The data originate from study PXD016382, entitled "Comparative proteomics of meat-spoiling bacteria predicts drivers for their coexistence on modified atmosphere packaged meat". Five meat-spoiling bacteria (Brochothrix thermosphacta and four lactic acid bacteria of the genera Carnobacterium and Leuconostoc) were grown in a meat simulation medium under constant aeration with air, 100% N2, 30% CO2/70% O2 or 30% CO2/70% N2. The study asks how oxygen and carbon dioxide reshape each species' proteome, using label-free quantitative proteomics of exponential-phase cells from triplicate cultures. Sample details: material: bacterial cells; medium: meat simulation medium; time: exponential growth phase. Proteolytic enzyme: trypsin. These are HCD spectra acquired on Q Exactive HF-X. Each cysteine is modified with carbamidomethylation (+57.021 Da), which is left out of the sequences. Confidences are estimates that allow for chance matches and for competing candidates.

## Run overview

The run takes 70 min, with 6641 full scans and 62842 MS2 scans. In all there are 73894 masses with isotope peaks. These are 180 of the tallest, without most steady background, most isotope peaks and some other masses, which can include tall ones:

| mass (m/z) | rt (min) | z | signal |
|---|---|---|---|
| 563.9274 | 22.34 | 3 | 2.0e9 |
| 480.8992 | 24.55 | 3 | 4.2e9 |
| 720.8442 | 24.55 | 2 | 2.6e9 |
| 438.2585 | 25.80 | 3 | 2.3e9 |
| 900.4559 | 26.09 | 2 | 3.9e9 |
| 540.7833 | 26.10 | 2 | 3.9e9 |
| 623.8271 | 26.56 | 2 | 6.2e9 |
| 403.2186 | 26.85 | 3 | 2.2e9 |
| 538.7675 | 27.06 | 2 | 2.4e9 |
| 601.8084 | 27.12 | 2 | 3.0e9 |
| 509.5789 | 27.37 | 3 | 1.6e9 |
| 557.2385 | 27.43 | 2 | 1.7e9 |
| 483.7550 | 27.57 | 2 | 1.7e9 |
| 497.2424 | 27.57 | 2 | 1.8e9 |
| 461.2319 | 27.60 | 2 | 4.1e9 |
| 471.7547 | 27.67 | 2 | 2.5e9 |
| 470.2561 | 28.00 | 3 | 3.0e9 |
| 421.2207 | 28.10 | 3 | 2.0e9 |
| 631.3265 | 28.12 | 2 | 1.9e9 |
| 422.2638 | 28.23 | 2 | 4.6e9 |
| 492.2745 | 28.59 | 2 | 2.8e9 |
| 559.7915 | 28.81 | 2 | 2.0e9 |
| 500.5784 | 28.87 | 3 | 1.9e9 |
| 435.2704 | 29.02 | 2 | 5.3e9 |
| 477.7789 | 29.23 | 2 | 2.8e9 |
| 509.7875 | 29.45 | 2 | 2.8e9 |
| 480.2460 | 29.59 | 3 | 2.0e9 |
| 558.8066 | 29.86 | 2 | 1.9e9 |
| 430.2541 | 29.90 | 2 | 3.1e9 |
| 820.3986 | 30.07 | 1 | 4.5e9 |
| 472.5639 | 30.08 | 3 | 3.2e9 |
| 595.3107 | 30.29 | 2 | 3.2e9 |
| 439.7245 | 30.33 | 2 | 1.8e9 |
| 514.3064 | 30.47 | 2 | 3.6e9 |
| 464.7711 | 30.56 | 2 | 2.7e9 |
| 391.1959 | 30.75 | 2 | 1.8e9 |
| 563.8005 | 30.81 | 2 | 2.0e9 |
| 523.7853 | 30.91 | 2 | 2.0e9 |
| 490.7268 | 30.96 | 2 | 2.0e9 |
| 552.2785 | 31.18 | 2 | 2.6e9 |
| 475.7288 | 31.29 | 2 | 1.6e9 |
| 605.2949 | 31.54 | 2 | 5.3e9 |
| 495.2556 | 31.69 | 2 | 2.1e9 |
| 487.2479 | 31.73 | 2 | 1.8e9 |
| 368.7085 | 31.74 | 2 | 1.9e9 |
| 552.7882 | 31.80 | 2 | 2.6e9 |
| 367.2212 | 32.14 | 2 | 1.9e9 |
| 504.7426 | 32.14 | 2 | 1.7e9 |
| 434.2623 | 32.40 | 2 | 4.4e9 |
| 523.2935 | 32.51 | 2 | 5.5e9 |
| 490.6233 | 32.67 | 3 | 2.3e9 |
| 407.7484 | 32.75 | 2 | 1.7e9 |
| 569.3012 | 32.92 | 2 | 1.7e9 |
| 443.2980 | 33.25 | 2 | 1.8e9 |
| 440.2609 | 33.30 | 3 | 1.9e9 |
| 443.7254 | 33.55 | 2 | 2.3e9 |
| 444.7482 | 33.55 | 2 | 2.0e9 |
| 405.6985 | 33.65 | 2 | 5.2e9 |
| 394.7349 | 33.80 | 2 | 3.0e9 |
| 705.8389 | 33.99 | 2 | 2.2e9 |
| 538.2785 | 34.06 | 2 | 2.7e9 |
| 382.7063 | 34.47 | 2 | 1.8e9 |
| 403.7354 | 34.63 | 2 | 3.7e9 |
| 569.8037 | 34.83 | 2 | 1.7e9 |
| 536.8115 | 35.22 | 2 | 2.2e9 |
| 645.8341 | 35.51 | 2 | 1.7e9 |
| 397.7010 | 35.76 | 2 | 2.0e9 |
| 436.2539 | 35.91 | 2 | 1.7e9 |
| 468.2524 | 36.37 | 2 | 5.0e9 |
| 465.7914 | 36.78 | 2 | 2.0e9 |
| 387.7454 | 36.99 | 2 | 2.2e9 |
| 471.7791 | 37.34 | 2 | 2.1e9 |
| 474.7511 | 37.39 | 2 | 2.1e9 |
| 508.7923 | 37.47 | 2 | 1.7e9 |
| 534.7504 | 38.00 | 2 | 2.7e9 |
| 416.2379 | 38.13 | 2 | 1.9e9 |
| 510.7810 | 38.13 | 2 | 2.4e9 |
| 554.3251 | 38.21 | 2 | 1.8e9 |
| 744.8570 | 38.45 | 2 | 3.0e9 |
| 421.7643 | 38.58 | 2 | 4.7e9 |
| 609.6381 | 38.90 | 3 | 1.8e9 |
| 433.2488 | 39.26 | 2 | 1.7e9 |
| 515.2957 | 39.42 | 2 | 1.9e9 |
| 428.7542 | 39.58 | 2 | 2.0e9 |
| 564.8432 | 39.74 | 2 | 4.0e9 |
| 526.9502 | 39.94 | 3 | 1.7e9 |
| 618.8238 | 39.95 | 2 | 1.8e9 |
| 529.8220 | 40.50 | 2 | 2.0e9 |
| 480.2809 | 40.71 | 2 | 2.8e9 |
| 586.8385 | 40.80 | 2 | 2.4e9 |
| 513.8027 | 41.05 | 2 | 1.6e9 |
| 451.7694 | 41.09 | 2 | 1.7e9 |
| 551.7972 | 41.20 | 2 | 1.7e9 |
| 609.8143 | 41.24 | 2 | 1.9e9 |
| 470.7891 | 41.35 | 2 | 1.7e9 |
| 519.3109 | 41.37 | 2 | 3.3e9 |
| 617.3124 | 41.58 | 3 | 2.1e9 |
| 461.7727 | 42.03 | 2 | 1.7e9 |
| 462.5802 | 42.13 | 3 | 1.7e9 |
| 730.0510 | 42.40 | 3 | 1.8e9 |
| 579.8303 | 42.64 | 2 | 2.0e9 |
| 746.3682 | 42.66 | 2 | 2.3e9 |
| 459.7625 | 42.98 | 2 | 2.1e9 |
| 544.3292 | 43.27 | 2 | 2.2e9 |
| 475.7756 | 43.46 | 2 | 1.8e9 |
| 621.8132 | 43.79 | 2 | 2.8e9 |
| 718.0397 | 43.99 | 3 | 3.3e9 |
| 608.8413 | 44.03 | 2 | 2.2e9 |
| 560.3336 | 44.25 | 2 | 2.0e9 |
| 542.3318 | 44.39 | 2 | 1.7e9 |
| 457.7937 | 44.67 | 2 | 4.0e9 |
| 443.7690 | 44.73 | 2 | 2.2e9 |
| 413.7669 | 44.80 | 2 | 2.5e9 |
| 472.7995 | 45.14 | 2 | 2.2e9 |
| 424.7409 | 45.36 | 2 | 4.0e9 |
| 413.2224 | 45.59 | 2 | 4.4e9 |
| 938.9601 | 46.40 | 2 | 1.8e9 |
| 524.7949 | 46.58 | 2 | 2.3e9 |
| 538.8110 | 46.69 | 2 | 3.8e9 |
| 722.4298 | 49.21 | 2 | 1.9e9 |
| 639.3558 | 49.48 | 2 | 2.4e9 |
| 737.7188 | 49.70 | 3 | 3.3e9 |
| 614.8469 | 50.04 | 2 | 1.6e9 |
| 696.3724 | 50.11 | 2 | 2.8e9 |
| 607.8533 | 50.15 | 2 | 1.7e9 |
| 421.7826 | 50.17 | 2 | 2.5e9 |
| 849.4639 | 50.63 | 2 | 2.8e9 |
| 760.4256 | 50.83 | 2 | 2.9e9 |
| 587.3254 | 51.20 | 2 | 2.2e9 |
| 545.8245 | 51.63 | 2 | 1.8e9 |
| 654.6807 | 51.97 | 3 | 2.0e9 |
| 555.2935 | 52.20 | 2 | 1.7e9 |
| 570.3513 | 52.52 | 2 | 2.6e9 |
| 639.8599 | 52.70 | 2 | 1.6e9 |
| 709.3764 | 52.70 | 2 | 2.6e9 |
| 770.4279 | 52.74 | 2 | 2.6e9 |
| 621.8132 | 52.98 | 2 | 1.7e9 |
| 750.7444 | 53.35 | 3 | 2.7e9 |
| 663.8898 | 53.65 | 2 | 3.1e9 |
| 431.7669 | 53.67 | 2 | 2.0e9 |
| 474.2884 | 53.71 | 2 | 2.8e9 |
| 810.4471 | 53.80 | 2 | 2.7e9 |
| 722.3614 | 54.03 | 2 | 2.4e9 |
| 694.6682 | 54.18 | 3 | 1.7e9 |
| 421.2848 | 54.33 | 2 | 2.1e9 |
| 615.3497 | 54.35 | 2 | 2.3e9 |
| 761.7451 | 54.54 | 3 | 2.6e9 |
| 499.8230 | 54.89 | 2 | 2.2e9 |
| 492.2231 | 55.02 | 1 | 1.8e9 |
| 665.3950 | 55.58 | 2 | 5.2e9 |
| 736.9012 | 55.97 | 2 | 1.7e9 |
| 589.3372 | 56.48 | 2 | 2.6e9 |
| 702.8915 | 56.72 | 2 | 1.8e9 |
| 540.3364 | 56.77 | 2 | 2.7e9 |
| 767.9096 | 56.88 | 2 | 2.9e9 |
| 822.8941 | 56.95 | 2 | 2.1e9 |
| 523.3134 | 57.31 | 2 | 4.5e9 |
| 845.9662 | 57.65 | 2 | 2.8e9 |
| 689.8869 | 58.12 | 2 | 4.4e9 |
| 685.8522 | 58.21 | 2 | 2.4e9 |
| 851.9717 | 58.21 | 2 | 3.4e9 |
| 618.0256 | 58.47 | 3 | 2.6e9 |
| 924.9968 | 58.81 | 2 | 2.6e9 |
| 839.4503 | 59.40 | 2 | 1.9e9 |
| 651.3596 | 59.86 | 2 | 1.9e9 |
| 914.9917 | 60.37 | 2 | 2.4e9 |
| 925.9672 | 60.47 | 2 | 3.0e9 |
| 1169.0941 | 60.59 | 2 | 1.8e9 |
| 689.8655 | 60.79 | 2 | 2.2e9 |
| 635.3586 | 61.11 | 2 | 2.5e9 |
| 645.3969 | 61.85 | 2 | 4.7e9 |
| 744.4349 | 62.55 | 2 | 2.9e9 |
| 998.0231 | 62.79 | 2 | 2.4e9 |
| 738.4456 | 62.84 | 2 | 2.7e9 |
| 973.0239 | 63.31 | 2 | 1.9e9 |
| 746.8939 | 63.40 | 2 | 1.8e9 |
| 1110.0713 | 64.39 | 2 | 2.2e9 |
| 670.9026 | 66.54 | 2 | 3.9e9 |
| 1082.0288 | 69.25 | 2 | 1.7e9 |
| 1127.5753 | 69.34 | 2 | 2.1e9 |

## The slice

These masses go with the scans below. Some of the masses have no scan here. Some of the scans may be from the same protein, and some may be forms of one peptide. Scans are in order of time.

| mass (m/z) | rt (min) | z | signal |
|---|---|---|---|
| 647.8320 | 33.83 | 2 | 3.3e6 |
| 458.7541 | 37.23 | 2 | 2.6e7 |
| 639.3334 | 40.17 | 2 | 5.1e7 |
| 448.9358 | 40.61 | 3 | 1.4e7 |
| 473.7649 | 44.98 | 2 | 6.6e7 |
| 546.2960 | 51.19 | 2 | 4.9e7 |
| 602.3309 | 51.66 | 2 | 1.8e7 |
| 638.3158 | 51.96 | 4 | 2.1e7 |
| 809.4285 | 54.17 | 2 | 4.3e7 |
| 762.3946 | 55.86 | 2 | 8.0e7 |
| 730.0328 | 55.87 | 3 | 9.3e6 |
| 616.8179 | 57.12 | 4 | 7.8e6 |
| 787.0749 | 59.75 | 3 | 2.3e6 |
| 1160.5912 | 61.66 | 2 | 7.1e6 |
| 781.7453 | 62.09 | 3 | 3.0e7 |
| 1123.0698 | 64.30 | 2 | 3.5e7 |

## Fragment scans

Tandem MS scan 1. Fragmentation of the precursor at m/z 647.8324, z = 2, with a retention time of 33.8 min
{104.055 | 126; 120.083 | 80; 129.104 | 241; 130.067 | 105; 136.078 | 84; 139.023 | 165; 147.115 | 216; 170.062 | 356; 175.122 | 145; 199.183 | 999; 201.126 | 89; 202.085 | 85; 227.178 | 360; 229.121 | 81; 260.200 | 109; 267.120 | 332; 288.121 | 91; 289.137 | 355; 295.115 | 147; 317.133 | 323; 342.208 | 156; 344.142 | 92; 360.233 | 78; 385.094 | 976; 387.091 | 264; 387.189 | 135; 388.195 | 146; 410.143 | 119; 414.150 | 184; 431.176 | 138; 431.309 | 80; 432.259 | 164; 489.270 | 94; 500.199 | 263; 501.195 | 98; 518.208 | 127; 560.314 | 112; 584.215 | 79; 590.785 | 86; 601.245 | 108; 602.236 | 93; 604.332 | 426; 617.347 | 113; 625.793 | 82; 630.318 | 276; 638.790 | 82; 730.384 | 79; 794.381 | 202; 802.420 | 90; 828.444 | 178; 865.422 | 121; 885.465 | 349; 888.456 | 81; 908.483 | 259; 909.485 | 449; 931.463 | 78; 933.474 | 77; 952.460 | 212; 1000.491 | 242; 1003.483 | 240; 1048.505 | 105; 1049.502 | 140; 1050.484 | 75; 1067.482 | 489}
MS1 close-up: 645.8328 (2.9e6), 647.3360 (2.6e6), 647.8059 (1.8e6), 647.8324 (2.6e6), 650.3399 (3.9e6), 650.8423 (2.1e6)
Fragment annotation:
y1: 147.115
y3: 360.233
y4: 489.270
y5: 560.314
y7: 794.381
y8: 865.422
y9: 952.460
y10: 1067.482
y11++: 590.785
b2: 227.178
b3: 342.208
y1-H2O: 129.104
y6-NH3: 630.318
y7-CH4SO: 730.384
y9-CH4SO: 888.456
y10-CH4SO: 1003.483
a2: 199.183
int SAE: 288.121
immonium M: 104.055
First choice: LLDSAM[+15.9949]SAENVK via the M+1 peak
Chance of being right: 99%

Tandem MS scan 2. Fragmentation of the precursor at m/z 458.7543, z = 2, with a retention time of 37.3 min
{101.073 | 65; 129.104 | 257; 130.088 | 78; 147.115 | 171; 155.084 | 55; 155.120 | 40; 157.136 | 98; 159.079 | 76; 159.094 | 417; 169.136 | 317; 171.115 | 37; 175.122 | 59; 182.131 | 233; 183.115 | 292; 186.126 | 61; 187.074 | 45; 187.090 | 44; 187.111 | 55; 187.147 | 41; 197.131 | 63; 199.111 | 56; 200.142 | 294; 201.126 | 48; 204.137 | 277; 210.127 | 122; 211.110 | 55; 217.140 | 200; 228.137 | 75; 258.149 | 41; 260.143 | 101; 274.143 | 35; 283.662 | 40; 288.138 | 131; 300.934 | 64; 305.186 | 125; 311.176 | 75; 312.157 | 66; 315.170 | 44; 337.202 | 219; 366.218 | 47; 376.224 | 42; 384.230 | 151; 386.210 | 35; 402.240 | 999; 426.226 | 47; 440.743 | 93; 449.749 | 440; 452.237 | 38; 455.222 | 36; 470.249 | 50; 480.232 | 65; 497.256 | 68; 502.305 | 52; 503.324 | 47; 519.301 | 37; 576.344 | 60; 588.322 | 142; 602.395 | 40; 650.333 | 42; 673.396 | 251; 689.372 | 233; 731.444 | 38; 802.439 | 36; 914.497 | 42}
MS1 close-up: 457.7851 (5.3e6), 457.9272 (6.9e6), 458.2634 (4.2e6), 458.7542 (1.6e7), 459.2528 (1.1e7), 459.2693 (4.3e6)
Fragment annotation:
y1: 147.115
y2: 204.137
y3: 305.186
y4: 402.240
y5: 588.322
y6: 689.372
b2: 228.137
y1-H2O: 129.104
y1-NH3: 130.088
y2-H2O: 186.126
y2-NH3: 187.111
y4-H2O: 384.230
y7-NH3++: 386.210
b2-H2O: 210.127
b2-NH3: 211.110
b3-H2O: 311.176
b3-NH3: 312.157
b4-H2O: 497.256
a1: 101.073
a2: 200.142
parent-H2O++: 449.749
int TG: 159.079
int PT-CO: 171.115
int VT-H2O: 183.115
int PT: 199.111
int VT: 201.126
int TW-CO: 260.143
int TW: 288.138
immonium W: 159.094
First choice: QVTWPTGK
Chance of being right: 99%

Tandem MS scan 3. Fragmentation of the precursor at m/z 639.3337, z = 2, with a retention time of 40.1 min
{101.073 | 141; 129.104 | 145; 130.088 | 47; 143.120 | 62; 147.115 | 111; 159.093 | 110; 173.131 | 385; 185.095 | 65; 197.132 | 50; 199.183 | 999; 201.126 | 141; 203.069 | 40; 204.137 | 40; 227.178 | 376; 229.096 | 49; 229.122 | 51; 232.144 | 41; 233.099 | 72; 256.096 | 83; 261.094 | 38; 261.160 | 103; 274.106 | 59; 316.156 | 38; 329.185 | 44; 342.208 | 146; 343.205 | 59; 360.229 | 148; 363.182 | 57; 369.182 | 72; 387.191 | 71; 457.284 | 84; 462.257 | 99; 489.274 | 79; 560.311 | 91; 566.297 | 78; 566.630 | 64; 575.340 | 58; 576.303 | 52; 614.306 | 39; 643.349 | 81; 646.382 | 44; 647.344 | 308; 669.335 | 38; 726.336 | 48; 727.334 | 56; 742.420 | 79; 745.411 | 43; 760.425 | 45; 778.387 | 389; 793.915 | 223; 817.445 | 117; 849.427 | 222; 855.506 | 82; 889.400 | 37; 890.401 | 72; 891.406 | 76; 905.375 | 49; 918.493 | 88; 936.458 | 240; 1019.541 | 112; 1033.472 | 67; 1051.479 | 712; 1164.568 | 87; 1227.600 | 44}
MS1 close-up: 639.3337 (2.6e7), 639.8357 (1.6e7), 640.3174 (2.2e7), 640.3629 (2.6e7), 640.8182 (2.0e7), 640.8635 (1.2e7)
Fragment annotation:
y1: 147.115
y3: 360.229
y4: 489.274
y5: 560.311
y6: 647.344
y7: 778.387
y8: 849.427
y9: 936.458
y10: 1051.479
y11: 1164.568
b2: 227.178
b3: 342.208
y1-H2O: 129.104
y1-NH3: 130.088
y3-NH3: 343.205
y10-H2O: 1033.472
a2: 199.183
int LD-CO: 201.126
int DS: 203.069
int LD: 229.122
int DSA-H2O: 256.096
int DSA: 274.106
int LDS: 316.156
int LDSA: 387.191
First choice: LLDSAMSAENVK
Chance of being right: 99%
Probably mixed in: EMTTGNAIVMGR [z=2] - y2 232.144, b2 261.094, y4 462.257, y5 575.340, y6 646.382, y7 760.425, y8 817.445, y9 918.493, y10 1019.541

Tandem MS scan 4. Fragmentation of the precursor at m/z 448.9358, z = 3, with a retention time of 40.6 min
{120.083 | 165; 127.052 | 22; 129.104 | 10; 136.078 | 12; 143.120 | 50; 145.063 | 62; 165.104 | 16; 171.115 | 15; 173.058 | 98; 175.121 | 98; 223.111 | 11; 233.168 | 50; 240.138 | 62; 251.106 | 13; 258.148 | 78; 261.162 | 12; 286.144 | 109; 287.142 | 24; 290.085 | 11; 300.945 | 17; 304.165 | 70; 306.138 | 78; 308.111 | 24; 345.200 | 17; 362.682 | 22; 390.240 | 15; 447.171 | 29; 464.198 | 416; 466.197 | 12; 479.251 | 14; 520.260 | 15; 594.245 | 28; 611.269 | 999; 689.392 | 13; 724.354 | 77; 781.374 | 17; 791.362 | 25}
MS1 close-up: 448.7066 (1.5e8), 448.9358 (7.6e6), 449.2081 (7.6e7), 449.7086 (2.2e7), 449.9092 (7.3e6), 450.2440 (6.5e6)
Fragment annotation:
y5: 479.251
y7: 689.392
y7++: 345.200
y1-H2O: 129.104
First choice: KISVEVPIGSTSK
Chance of being right: 60%
Other candidates: something else [40%]

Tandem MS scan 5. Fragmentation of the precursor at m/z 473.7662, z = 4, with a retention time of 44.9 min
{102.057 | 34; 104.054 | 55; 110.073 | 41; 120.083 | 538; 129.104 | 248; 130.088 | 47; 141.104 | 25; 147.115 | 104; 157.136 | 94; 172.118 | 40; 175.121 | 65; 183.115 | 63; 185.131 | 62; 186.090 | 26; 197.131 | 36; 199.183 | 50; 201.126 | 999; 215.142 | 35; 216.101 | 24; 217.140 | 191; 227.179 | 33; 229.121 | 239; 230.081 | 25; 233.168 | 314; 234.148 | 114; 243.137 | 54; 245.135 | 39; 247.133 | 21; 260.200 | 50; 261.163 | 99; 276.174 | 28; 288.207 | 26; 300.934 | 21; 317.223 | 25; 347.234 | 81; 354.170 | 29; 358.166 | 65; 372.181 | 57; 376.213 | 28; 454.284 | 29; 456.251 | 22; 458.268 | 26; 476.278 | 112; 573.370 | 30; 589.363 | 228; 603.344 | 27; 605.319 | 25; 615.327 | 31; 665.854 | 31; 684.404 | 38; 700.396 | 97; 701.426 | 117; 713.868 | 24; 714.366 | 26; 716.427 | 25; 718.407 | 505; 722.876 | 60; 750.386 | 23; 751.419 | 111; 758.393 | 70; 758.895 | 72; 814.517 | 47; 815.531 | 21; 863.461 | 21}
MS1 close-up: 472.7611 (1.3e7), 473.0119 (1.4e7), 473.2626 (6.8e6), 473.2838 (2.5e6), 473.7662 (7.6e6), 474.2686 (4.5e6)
Fragment annotation: no assignments
First choice: unknown

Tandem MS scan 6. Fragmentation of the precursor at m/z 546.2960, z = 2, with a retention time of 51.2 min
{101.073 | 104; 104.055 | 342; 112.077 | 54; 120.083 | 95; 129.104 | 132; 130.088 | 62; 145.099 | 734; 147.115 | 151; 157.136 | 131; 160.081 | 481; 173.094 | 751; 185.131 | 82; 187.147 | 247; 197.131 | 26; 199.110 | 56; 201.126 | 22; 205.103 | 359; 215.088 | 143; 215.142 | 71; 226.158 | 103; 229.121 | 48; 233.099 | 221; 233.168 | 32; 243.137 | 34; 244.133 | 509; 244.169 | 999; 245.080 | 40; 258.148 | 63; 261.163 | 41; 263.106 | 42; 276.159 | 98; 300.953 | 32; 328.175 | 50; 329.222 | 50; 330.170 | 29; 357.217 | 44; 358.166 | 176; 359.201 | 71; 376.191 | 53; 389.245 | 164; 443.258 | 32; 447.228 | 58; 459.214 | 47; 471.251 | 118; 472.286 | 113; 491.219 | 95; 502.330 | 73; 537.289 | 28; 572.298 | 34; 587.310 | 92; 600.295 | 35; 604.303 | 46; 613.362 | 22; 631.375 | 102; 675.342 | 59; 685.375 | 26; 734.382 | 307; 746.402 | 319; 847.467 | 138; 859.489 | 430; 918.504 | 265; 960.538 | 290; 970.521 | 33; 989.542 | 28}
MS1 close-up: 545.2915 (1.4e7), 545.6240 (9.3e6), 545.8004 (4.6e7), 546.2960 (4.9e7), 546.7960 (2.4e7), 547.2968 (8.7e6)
Fragment annotation:
y1: 147.115
y2: 276.159
y3: 389.245
y4: 502.330
y5: 631.375
y6: 746.402
y7: 859.489
y8: 960.538
b2: 233.099
y1-H2O: 129.104
y1-NH3: 130.088
y2-H2O: 258.148
y5-H2O: 613.362
b2-H2O: 215.088
b3-H2O: 328.175
a2: 205.103
parent-H2O++: 537.289
int TLD: 330.170
int LDE: 358.166
int TLDE: 459.214
int LDEI: 471.251
immonium M: 104.055
First choice: MTLDEIIEK
Chance of being right: 99%

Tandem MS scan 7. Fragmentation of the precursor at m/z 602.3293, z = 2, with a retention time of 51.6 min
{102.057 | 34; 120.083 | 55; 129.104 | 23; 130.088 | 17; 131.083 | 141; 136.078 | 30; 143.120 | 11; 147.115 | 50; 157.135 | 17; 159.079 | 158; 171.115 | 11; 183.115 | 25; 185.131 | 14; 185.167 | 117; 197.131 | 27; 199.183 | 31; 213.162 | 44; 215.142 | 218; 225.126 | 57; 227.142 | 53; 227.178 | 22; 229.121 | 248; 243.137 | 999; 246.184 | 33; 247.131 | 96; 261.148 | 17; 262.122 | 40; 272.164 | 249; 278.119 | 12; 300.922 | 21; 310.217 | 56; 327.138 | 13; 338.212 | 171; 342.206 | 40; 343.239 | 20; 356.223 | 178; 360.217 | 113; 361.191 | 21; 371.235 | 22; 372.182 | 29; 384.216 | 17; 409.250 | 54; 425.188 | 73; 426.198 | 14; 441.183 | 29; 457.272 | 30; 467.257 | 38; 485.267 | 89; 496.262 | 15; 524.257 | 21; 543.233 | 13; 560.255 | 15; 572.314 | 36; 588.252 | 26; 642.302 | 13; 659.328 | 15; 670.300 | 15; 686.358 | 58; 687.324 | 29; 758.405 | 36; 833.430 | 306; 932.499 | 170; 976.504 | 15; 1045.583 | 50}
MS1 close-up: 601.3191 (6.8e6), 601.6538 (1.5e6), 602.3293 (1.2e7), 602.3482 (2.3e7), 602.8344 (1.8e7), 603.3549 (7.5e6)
Fragment annotation:
y1: 147.115
y2: 246.184
y3: 409.250
y4: 572.314
y5: 686.358
y6: 833.430
y7: 932.499
y8: 1045.583
b2: 159.079
b3: 272.164
b4: 371.235
y1-H2O: 129.104
y1-NH3: 130.088
a2: 131.083
a4: 343.239
int VFN: 361.191
int FNY: 425.188
int NYY: 441.183
int VFNY: 524.257
int FNYY: 588.252
immonium F: 120.083
immonium Y: 136.078
First choice: SALVFNYYVK
Chance of being right: 90%

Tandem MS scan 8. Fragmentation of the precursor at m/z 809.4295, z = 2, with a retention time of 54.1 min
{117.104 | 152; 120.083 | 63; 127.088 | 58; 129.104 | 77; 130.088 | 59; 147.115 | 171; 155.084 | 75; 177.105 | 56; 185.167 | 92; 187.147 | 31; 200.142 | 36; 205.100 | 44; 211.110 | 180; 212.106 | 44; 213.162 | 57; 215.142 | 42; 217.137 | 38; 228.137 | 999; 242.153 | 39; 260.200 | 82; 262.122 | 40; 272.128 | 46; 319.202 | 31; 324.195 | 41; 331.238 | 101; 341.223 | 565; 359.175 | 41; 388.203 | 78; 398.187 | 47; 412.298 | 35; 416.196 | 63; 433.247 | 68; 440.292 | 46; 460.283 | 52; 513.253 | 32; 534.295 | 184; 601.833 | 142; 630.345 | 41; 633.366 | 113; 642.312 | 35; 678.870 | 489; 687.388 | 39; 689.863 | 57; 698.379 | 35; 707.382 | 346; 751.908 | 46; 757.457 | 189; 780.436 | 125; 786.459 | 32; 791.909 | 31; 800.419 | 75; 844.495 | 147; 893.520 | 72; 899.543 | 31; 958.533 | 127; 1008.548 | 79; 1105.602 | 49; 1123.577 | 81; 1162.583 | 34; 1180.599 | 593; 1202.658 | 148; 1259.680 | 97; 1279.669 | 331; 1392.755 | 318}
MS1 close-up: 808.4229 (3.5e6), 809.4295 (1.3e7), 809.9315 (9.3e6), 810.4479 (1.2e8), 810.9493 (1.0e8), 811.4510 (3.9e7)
Fragment annotation:
y1: 147.115
y2: 260.200
y3: 331.238
y4: 460.283
y7: 757.457
y8: 844.495
y9: 958.533
y10: 1105.602
y11: 1202.658
y11++: 601.833
y12: 1259.680
y12++: 630.345
y13++: 678.870
y14++: 707.382
b2: 205.100
b3: 262.122
b4: 359.175
b5: 416.196
b6: 513.253
y1-H2O: 129.104
y1-NH3: 130.088
y14-H2O++: 698.379
b5-H2O: 398.187
b7-H2O: 642.312
a2: 177.105
a5: 388.203
parent-H2O++: 800.419
int GPG: 212.106
int SPS: 272.128
immonium F: 120.083
First choice: GFGPGPFNSPSLEAIK
Chance of being right: 99%

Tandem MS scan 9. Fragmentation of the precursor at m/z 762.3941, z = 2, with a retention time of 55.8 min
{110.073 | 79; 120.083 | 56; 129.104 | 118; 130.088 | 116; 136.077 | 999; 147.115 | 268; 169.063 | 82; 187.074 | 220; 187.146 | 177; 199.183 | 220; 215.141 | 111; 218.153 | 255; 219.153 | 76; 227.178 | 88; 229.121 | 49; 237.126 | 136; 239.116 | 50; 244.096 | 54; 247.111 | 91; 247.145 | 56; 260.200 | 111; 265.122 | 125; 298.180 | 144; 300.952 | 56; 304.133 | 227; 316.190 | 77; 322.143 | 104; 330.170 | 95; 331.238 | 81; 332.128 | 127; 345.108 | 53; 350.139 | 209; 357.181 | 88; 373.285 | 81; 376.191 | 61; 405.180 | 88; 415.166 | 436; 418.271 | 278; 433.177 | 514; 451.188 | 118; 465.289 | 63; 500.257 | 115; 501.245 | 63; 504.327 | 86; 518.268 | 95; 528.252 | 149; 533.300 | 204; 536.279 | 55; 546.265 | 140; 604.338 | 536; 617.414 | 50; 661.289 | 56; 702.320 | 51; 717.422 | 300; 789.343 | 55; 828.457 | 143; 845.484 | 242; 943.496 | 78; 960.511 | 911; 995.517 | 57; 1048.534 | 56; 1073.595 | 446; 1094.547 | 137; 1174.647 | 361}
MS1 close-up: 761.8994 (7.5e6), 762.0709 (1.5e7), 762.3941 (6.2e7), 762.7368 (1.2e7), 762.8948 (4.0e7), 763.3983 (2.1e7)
Fragment annotation:
y1: 147.115
y2: 218.153
y3: 331.238
y4: 418.271
y5: 533.300
y6: 604.338
y7: 717.422
y8: 845.484
y9: 960.511
y10: 1073.595
y11: 1174.647
b2: 187.074
b3: 350.139
b4: 451.188
y1-H2O: 129.104
y1-NH3: 130.088
y8-NH3: 828.457
b2-H2O: 169.063
b3-H2O: 332.128
b4-H2O: 433.177
b5-H2O: 546.265
b6-H2O: 661.289
b7-H2O: 789.343
a3: 322.143
int TL-CO: 187.146
int TL: 215.141
int LD: 229.121
int YT-CO: 237.126
int DQ: 244.096
int YT-H2O: 247.111
int YT: 265.122
int TLD: 330.170
int LDQ: 357.181
immonium Y: 136.077
First choice: EGYTLDQIADSIAK
Chance of being right: 99%

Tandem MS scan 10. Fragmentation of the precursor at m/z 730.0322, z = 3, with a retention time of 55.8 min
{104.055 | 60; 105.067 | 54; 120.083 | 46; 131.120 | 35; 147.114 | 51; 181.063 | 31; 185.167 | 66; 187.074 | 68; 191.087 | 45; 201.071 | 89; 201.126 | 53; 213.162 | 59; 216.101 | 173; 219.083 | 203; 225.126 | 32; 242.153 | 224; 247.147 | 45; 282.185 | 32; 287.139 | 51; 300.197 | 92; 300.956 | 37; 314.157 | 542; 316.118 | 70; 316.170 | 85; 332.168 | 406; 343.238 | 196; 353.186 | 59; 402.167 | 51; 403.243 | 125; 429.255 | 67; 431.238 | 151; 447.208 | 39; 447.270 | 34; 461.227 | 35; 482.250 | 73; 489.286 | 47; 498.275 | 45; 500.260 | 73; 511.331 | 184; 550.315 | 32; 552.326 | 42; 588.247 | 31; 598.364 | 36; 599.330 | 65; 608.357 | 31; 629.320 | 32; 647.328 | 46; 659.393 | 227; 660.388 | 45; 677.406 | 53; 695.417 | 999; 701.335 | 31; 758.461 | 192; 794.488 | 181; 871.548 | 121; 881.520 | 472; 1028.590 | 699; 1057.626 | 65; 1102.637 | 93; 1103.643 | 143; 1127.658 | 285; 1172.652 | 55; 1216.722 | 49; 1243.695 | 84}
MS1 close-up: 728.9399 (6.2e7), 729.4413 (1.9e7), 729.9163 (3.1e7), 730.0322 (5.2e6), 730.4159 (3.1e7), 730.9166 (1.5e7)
Fragment annotation:
y1: 147.114
b2: 187.074
b3: 316.118
immonium M: 104.055
immonium F: 120.083
First choice: ADEVMALVQNQAFLDQMHK
Chance of being right: 60%
Other candidates: something else [40%]

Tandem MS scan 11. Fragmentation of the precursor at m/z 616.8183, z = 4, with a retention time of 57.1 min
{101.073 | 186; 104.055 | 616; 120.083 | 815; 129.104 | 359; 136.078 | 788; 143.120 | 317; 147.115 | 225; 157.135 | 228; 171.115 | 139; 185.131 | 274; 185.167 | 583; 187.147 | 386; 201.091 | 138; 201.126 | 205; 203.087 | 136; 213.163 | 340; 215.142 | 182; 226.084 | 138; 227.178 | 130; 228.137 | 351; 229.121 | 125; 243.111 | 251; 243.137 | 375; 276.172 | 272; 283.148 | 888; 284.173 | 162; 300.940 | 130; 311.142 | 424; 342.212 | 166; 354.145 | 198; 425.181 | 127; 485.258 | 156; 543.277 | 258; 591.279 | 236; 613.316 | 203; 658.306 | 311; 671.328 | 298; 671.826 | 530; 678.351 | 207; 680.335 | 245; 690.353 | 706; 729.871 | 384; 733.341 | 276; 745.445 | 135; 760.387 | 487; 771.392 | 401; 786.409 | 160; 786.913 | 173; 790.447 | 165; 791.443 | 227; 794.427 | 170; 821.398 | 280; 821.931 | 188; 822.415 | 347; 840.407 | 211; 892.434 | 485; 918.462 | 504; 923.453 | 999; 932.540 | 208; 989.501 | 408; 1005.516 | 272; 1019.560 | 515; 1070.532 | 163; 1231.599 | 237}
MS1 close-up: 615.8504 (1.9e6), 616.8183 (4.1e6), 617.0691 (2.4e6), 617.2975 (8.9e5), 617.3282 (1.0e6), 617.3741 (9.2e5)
Fragment annotation:
y1: 147.115
y2: 284.173
y4: 543.277
y5: 658.306
y6: 771.392
y7: 918.462
y8: 989.501
y10: 1231.599
y11++: 680.335
y12++: 729.871
y13++: 786.409
y14++: 821.931
b2: 276.172
b5: 591.279
b6: 690.353
b7: 821.398
b8: 892.434
b9: 1005.516
y1-H2O: 129.104
y11-H2O++: 671.328
y11-NH3++: 671.826
immonium Q: 101.073
immonium M: 104.055
immonium F: 120.083
y13++ 13C: 786.913
First choice: FKADEVMALVQNQAFLDQMHK via the M+1 peak
Chance of being right: 99%

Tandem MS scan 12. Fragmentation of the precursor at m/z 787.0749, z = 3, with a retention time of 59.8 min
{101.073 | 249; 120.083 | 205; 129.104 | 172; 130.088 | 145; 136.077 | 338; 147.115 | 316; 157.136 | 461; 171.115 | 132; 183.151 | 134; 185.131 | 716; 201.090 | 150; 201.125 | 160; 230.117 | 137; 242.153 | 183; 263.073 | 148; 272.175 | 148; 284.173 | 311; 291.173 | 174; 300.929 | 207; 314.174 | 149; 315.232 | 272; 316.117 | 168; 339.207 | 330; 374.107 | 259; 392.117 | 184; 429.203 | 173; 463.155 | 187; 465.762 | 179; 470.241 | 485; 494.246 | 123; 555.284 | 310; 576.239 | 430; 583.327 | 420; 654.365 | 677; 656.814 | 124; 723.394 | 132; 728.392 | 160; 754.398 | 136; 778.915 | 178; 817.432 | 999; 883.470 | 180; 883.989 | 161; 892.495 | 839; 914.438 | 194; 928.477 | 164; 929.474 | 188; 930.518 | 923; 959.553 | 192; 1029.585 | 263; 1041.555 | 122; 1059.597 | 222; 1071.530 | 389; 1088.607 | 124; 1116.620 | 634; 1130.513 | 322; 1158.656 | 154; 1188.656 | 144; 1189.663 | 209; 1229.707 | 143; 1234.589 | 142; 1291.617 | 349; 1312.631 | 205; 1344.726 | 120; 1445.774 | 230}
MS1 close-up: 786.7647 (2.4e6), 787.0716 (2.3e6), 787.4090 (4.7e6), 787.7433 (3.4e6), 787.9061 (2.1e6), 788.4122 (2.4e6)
Fragment annotation:
y1: 147.115
y2: 284.173
y4: 470.241
y5: 583.327
y6: 654.365
y7: 817.432
y8: 930.518
y8++: 465.762
y9: 1029.585
y10: 1116.620
y11: 1229.707
y12: 1344.726
y13: 1445.774
y13++: 723.394
y16++: 892.495
b2: 185.131
b3: 314.174
b4: 429.203
b5: 576.239
b8: 914.438
b10: 1130.513
y1-H2O: 129.104
y1-NH3: 130.088
y14-NH3++: 778.915
y16-NH3++: 883.989
b12-H2O: 1312.631
a2: 157.136
int LG: 171.115
int AE: 201.090
int IS: 201.125
int QT: 230.117
int LQ: 242.153
int DM[+15.9949]: 263.073
int AED: 316.117
int PLQ: 339.207
int EDM[+15.9949]-H2O: 374.107
int EDM[+15.9949]: 392.117
int AEDM[+15.9949]: 463.155
int PLQTD: 555.284
immonium Q: 101.073
immonium Y: 136.077
First choice: IAEDM[+15.9949]PLQTDISVLYALGEHK
Chance of being right: 99%
Probably mixed in: DKEELIEALQTQDETLQLLK [z=3] - b6 728.392, b8 928.477, y8 959.553, b9 1041.555, y10 1188.656

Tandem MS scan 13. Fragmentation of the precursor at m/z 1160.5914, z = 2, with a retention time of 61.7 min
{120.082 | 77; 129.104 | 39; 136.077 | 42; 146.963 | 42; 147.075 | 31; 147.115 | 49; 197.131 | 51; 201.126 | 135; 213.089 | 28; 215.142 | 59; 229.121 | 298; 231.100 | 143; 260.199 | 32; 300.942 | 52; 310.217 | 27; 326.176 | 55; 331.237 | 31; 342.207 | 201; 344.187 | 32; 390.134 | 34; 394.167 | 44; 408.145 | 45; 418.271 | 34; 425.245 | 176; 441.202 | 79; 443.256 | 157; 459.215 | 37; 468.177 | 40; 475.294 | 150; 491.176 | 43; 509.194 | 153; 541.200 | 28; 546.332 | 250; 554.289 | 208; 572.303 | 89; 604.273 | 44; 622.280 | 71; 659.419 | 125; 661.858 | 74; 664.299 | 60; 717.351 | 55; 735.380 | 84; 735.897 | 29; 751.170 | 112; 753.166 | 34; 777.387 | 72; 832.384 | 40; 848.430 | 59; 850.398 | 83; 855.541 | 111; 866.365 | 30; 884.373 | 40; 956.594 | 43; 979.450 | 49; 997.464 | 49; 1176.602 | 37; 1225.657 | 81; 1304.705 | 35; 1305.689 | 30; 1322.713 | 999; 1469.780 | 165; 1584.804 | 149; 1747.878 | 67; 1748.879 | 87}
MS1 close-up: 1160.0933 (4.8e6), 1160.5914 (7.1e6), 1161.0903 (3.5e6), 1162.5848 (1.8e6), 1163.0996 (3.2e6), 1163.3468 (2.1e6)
Fragment annotation: no assignments
First choice: not identified

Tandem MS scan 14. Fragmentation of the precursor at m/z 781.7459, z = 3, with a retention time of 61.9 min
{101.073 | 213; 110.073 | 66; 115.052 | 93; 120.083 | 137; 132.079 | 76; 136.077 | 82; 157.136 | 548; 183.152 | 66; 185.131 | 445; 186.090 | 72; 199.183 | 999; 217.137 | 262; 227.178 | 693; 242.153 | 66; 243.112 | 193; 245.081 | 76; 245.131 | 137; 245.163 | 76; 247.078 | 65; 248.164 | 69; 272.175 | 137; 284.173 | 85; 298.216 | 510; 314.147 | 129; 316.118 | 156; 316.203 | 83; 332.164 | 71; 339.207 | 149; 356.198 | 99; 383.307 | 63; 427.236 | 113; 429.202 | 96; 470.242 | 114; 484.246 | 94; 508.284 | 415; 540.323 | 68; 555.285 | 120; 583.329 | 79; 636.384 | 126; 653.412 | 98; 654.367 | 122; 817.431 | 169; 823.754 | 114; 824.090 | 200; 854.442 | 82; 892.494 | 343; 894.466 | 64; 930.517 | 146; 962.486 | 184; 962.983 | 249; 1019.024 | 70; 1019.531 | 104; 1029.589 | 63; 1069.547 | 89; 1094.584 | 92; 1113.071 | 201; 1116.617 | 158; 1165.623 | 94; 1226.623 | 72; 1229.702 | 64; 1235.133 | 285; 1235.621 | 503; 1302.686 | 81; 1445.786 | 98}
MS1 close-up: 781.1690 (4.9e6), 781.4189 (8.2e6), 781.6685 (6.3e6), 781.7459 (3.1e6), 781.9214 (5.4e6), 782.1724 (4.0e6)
Compared with scan 12, this peptide measures about 15.99 Da lighter. Shared peaks include scan 12's y6, y7, y8, y9, y10, y11, y13 and y16++.
Fragment annotation:
y2: 284.173
y4: 470.242
y5: 583.329
y6: 654.367
y7: 817.431
y8: 930.517
y9: 1029.589
y10: 1116.617
y11: 1229.702
y13: 1445.786
y16++: 892.494
b2: 185.131
b4: 429.202
a2: 157.136
int ALG: 242.153
int AED: 316.118
int PLQ: 339.207
int PLQTD: 555.285
immonium Q: 101.073
immonium H: 110.073
immonium Y: 136.077
First choice: IAEDMPLQTDISVLYALGEHK
Chance of being right: 99%
Probably mixed in: LIAIGGQPFSTLSEYLEHASIEEKPYTK [z=4] - b2 227.178, y2 248.164, b3 298.216, y4 508.284, y5 636.384, y7 894.466, y9 1094.584, y10 1165.623, y11 1302.686

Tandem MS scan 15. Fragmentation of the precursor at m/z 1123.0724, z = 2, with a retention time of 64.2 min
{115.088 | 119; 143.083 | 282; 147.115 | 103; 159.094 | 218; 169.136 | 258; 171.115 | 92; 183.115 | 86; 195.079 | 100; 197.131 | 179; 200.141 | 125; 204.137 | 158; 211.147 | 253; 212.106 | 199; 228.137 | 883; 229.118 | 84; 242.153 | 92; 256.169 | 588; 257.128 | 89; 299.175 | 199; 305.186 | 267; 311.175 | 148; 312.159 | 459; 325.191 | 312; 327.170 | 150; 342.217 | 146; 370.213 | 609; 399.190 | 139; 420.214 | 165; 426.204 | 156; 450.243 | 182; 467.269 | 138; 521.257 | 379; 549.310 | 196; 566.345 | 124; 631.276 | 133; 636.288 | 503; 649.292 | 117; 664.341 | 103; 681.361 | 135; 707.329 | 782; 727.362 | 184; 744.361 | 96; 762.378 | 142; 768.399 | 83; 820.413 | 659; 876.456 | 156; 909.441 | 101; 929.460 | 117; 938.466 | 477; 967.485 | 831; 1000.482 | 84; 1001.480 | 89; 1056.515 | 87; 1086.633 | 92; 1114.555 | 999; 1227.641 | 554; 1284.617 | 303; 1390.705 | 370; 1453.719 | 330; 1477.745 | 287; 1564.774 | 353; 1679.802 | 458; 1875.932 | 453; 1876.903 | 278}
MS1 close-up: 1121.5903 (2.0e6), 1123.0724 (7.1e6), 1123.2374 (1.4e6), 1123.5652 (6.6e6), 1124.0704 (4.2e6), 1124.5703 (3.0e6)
Fragment annotation:
y1: 147.115
y2: 204.137
y3: 305.186
y4: 420.214
y6: 636.288
y7: 707.329
y8: 820.413
y9: 967.485
y10: 1114.555
y11: 1227.641
y12: 1390.705
y13: 1477.745
y14: 1564.774
y15: 1679.802
y17: 1875.932
y17++: 938.466
b2: 143.083
b3: 256.169
b4: 370.213
b5: 467.269
b7: 681.361
b8: 768.399
y17-H2O++: 929.460
b5-NH3: 450.243
b6-NH3: 549.310
b7-NH3: 664.341
b10-H2O: 1000.482
a2: 115.088
a4: 342.217
int PV-CO: 169.136
int PV: 197.131
int LN-CO: 200.141
int NP: 212.106
int LN: 228.137
int ALN: 299.175
int NPV: 311.175
int PVD: 312.159
int LNP: 325.191
int PVDS: 399.190
int NPVD: 426.204
int PVDSSY: 649.292
b10-H2O 13C: 1001.480
First choice: AALNPVDSSYLFFLADTDTGK
Chance of being right: 99%

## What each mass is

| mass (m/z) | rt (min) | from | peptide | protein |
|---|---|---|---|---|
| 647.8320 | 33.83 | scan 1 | LLDSAM[+15.9949]SAENVK via the M+1 peak | mltG |
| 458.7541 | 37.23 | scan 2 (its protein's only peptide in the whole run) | QVTWPTGK | secE (rests on one peptide) |
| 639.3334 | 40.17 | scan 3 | LLDSAMSAENVK | mltG |
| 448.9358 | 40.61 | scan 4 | KISVEVPIGSTSK (uncertain) | mltG, if the peptide is right |
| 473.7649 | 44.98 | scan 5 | not assigned | - |
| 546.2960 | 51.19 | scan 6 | MTLDEIIEK | mltG |
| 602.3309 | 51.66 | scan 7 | SALVFNYYVK | mltG |
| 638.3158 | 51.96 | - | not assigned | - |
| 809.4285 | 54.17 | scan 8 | GFGPGPFNSPSLEAIK | mltG |
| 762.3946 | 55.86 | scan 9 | EGYTLDQIADSIAK | mltG |
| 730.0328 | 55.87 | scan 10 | ADEVMALVQNQAFLDQMHK (uncertain) | mltG, if the peptide is right |
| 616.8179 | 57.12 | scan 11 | FKADEVMALVQNQAFLDQMHK via the M+1 peak | mltG |
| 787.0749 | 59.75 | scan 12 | IAEDM[+15.9949]PLQTDISVLYALGEHK | mltG |
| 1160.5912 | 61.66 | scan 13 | not assigned | - |
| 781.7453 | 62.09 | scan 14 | IAEDMPLQTDISVLYALGEHK | mltG |
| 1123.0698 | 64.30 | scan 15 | AALNPVDSSYLFFLADTDTGK | mltG |

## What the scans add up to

- Scans 1, 3, 6, 7, 8, 9, 11, 12, 14 and 15: 8 peptides of Endolytic murein transglycosylase (mltG, A0AAW9K061). These scans cover residues 99-108, 151-164, 168-188, 193-204, 222-230, 284-304 and 325-361 of its 385 residues. Scans 4 and 10 may belong here too.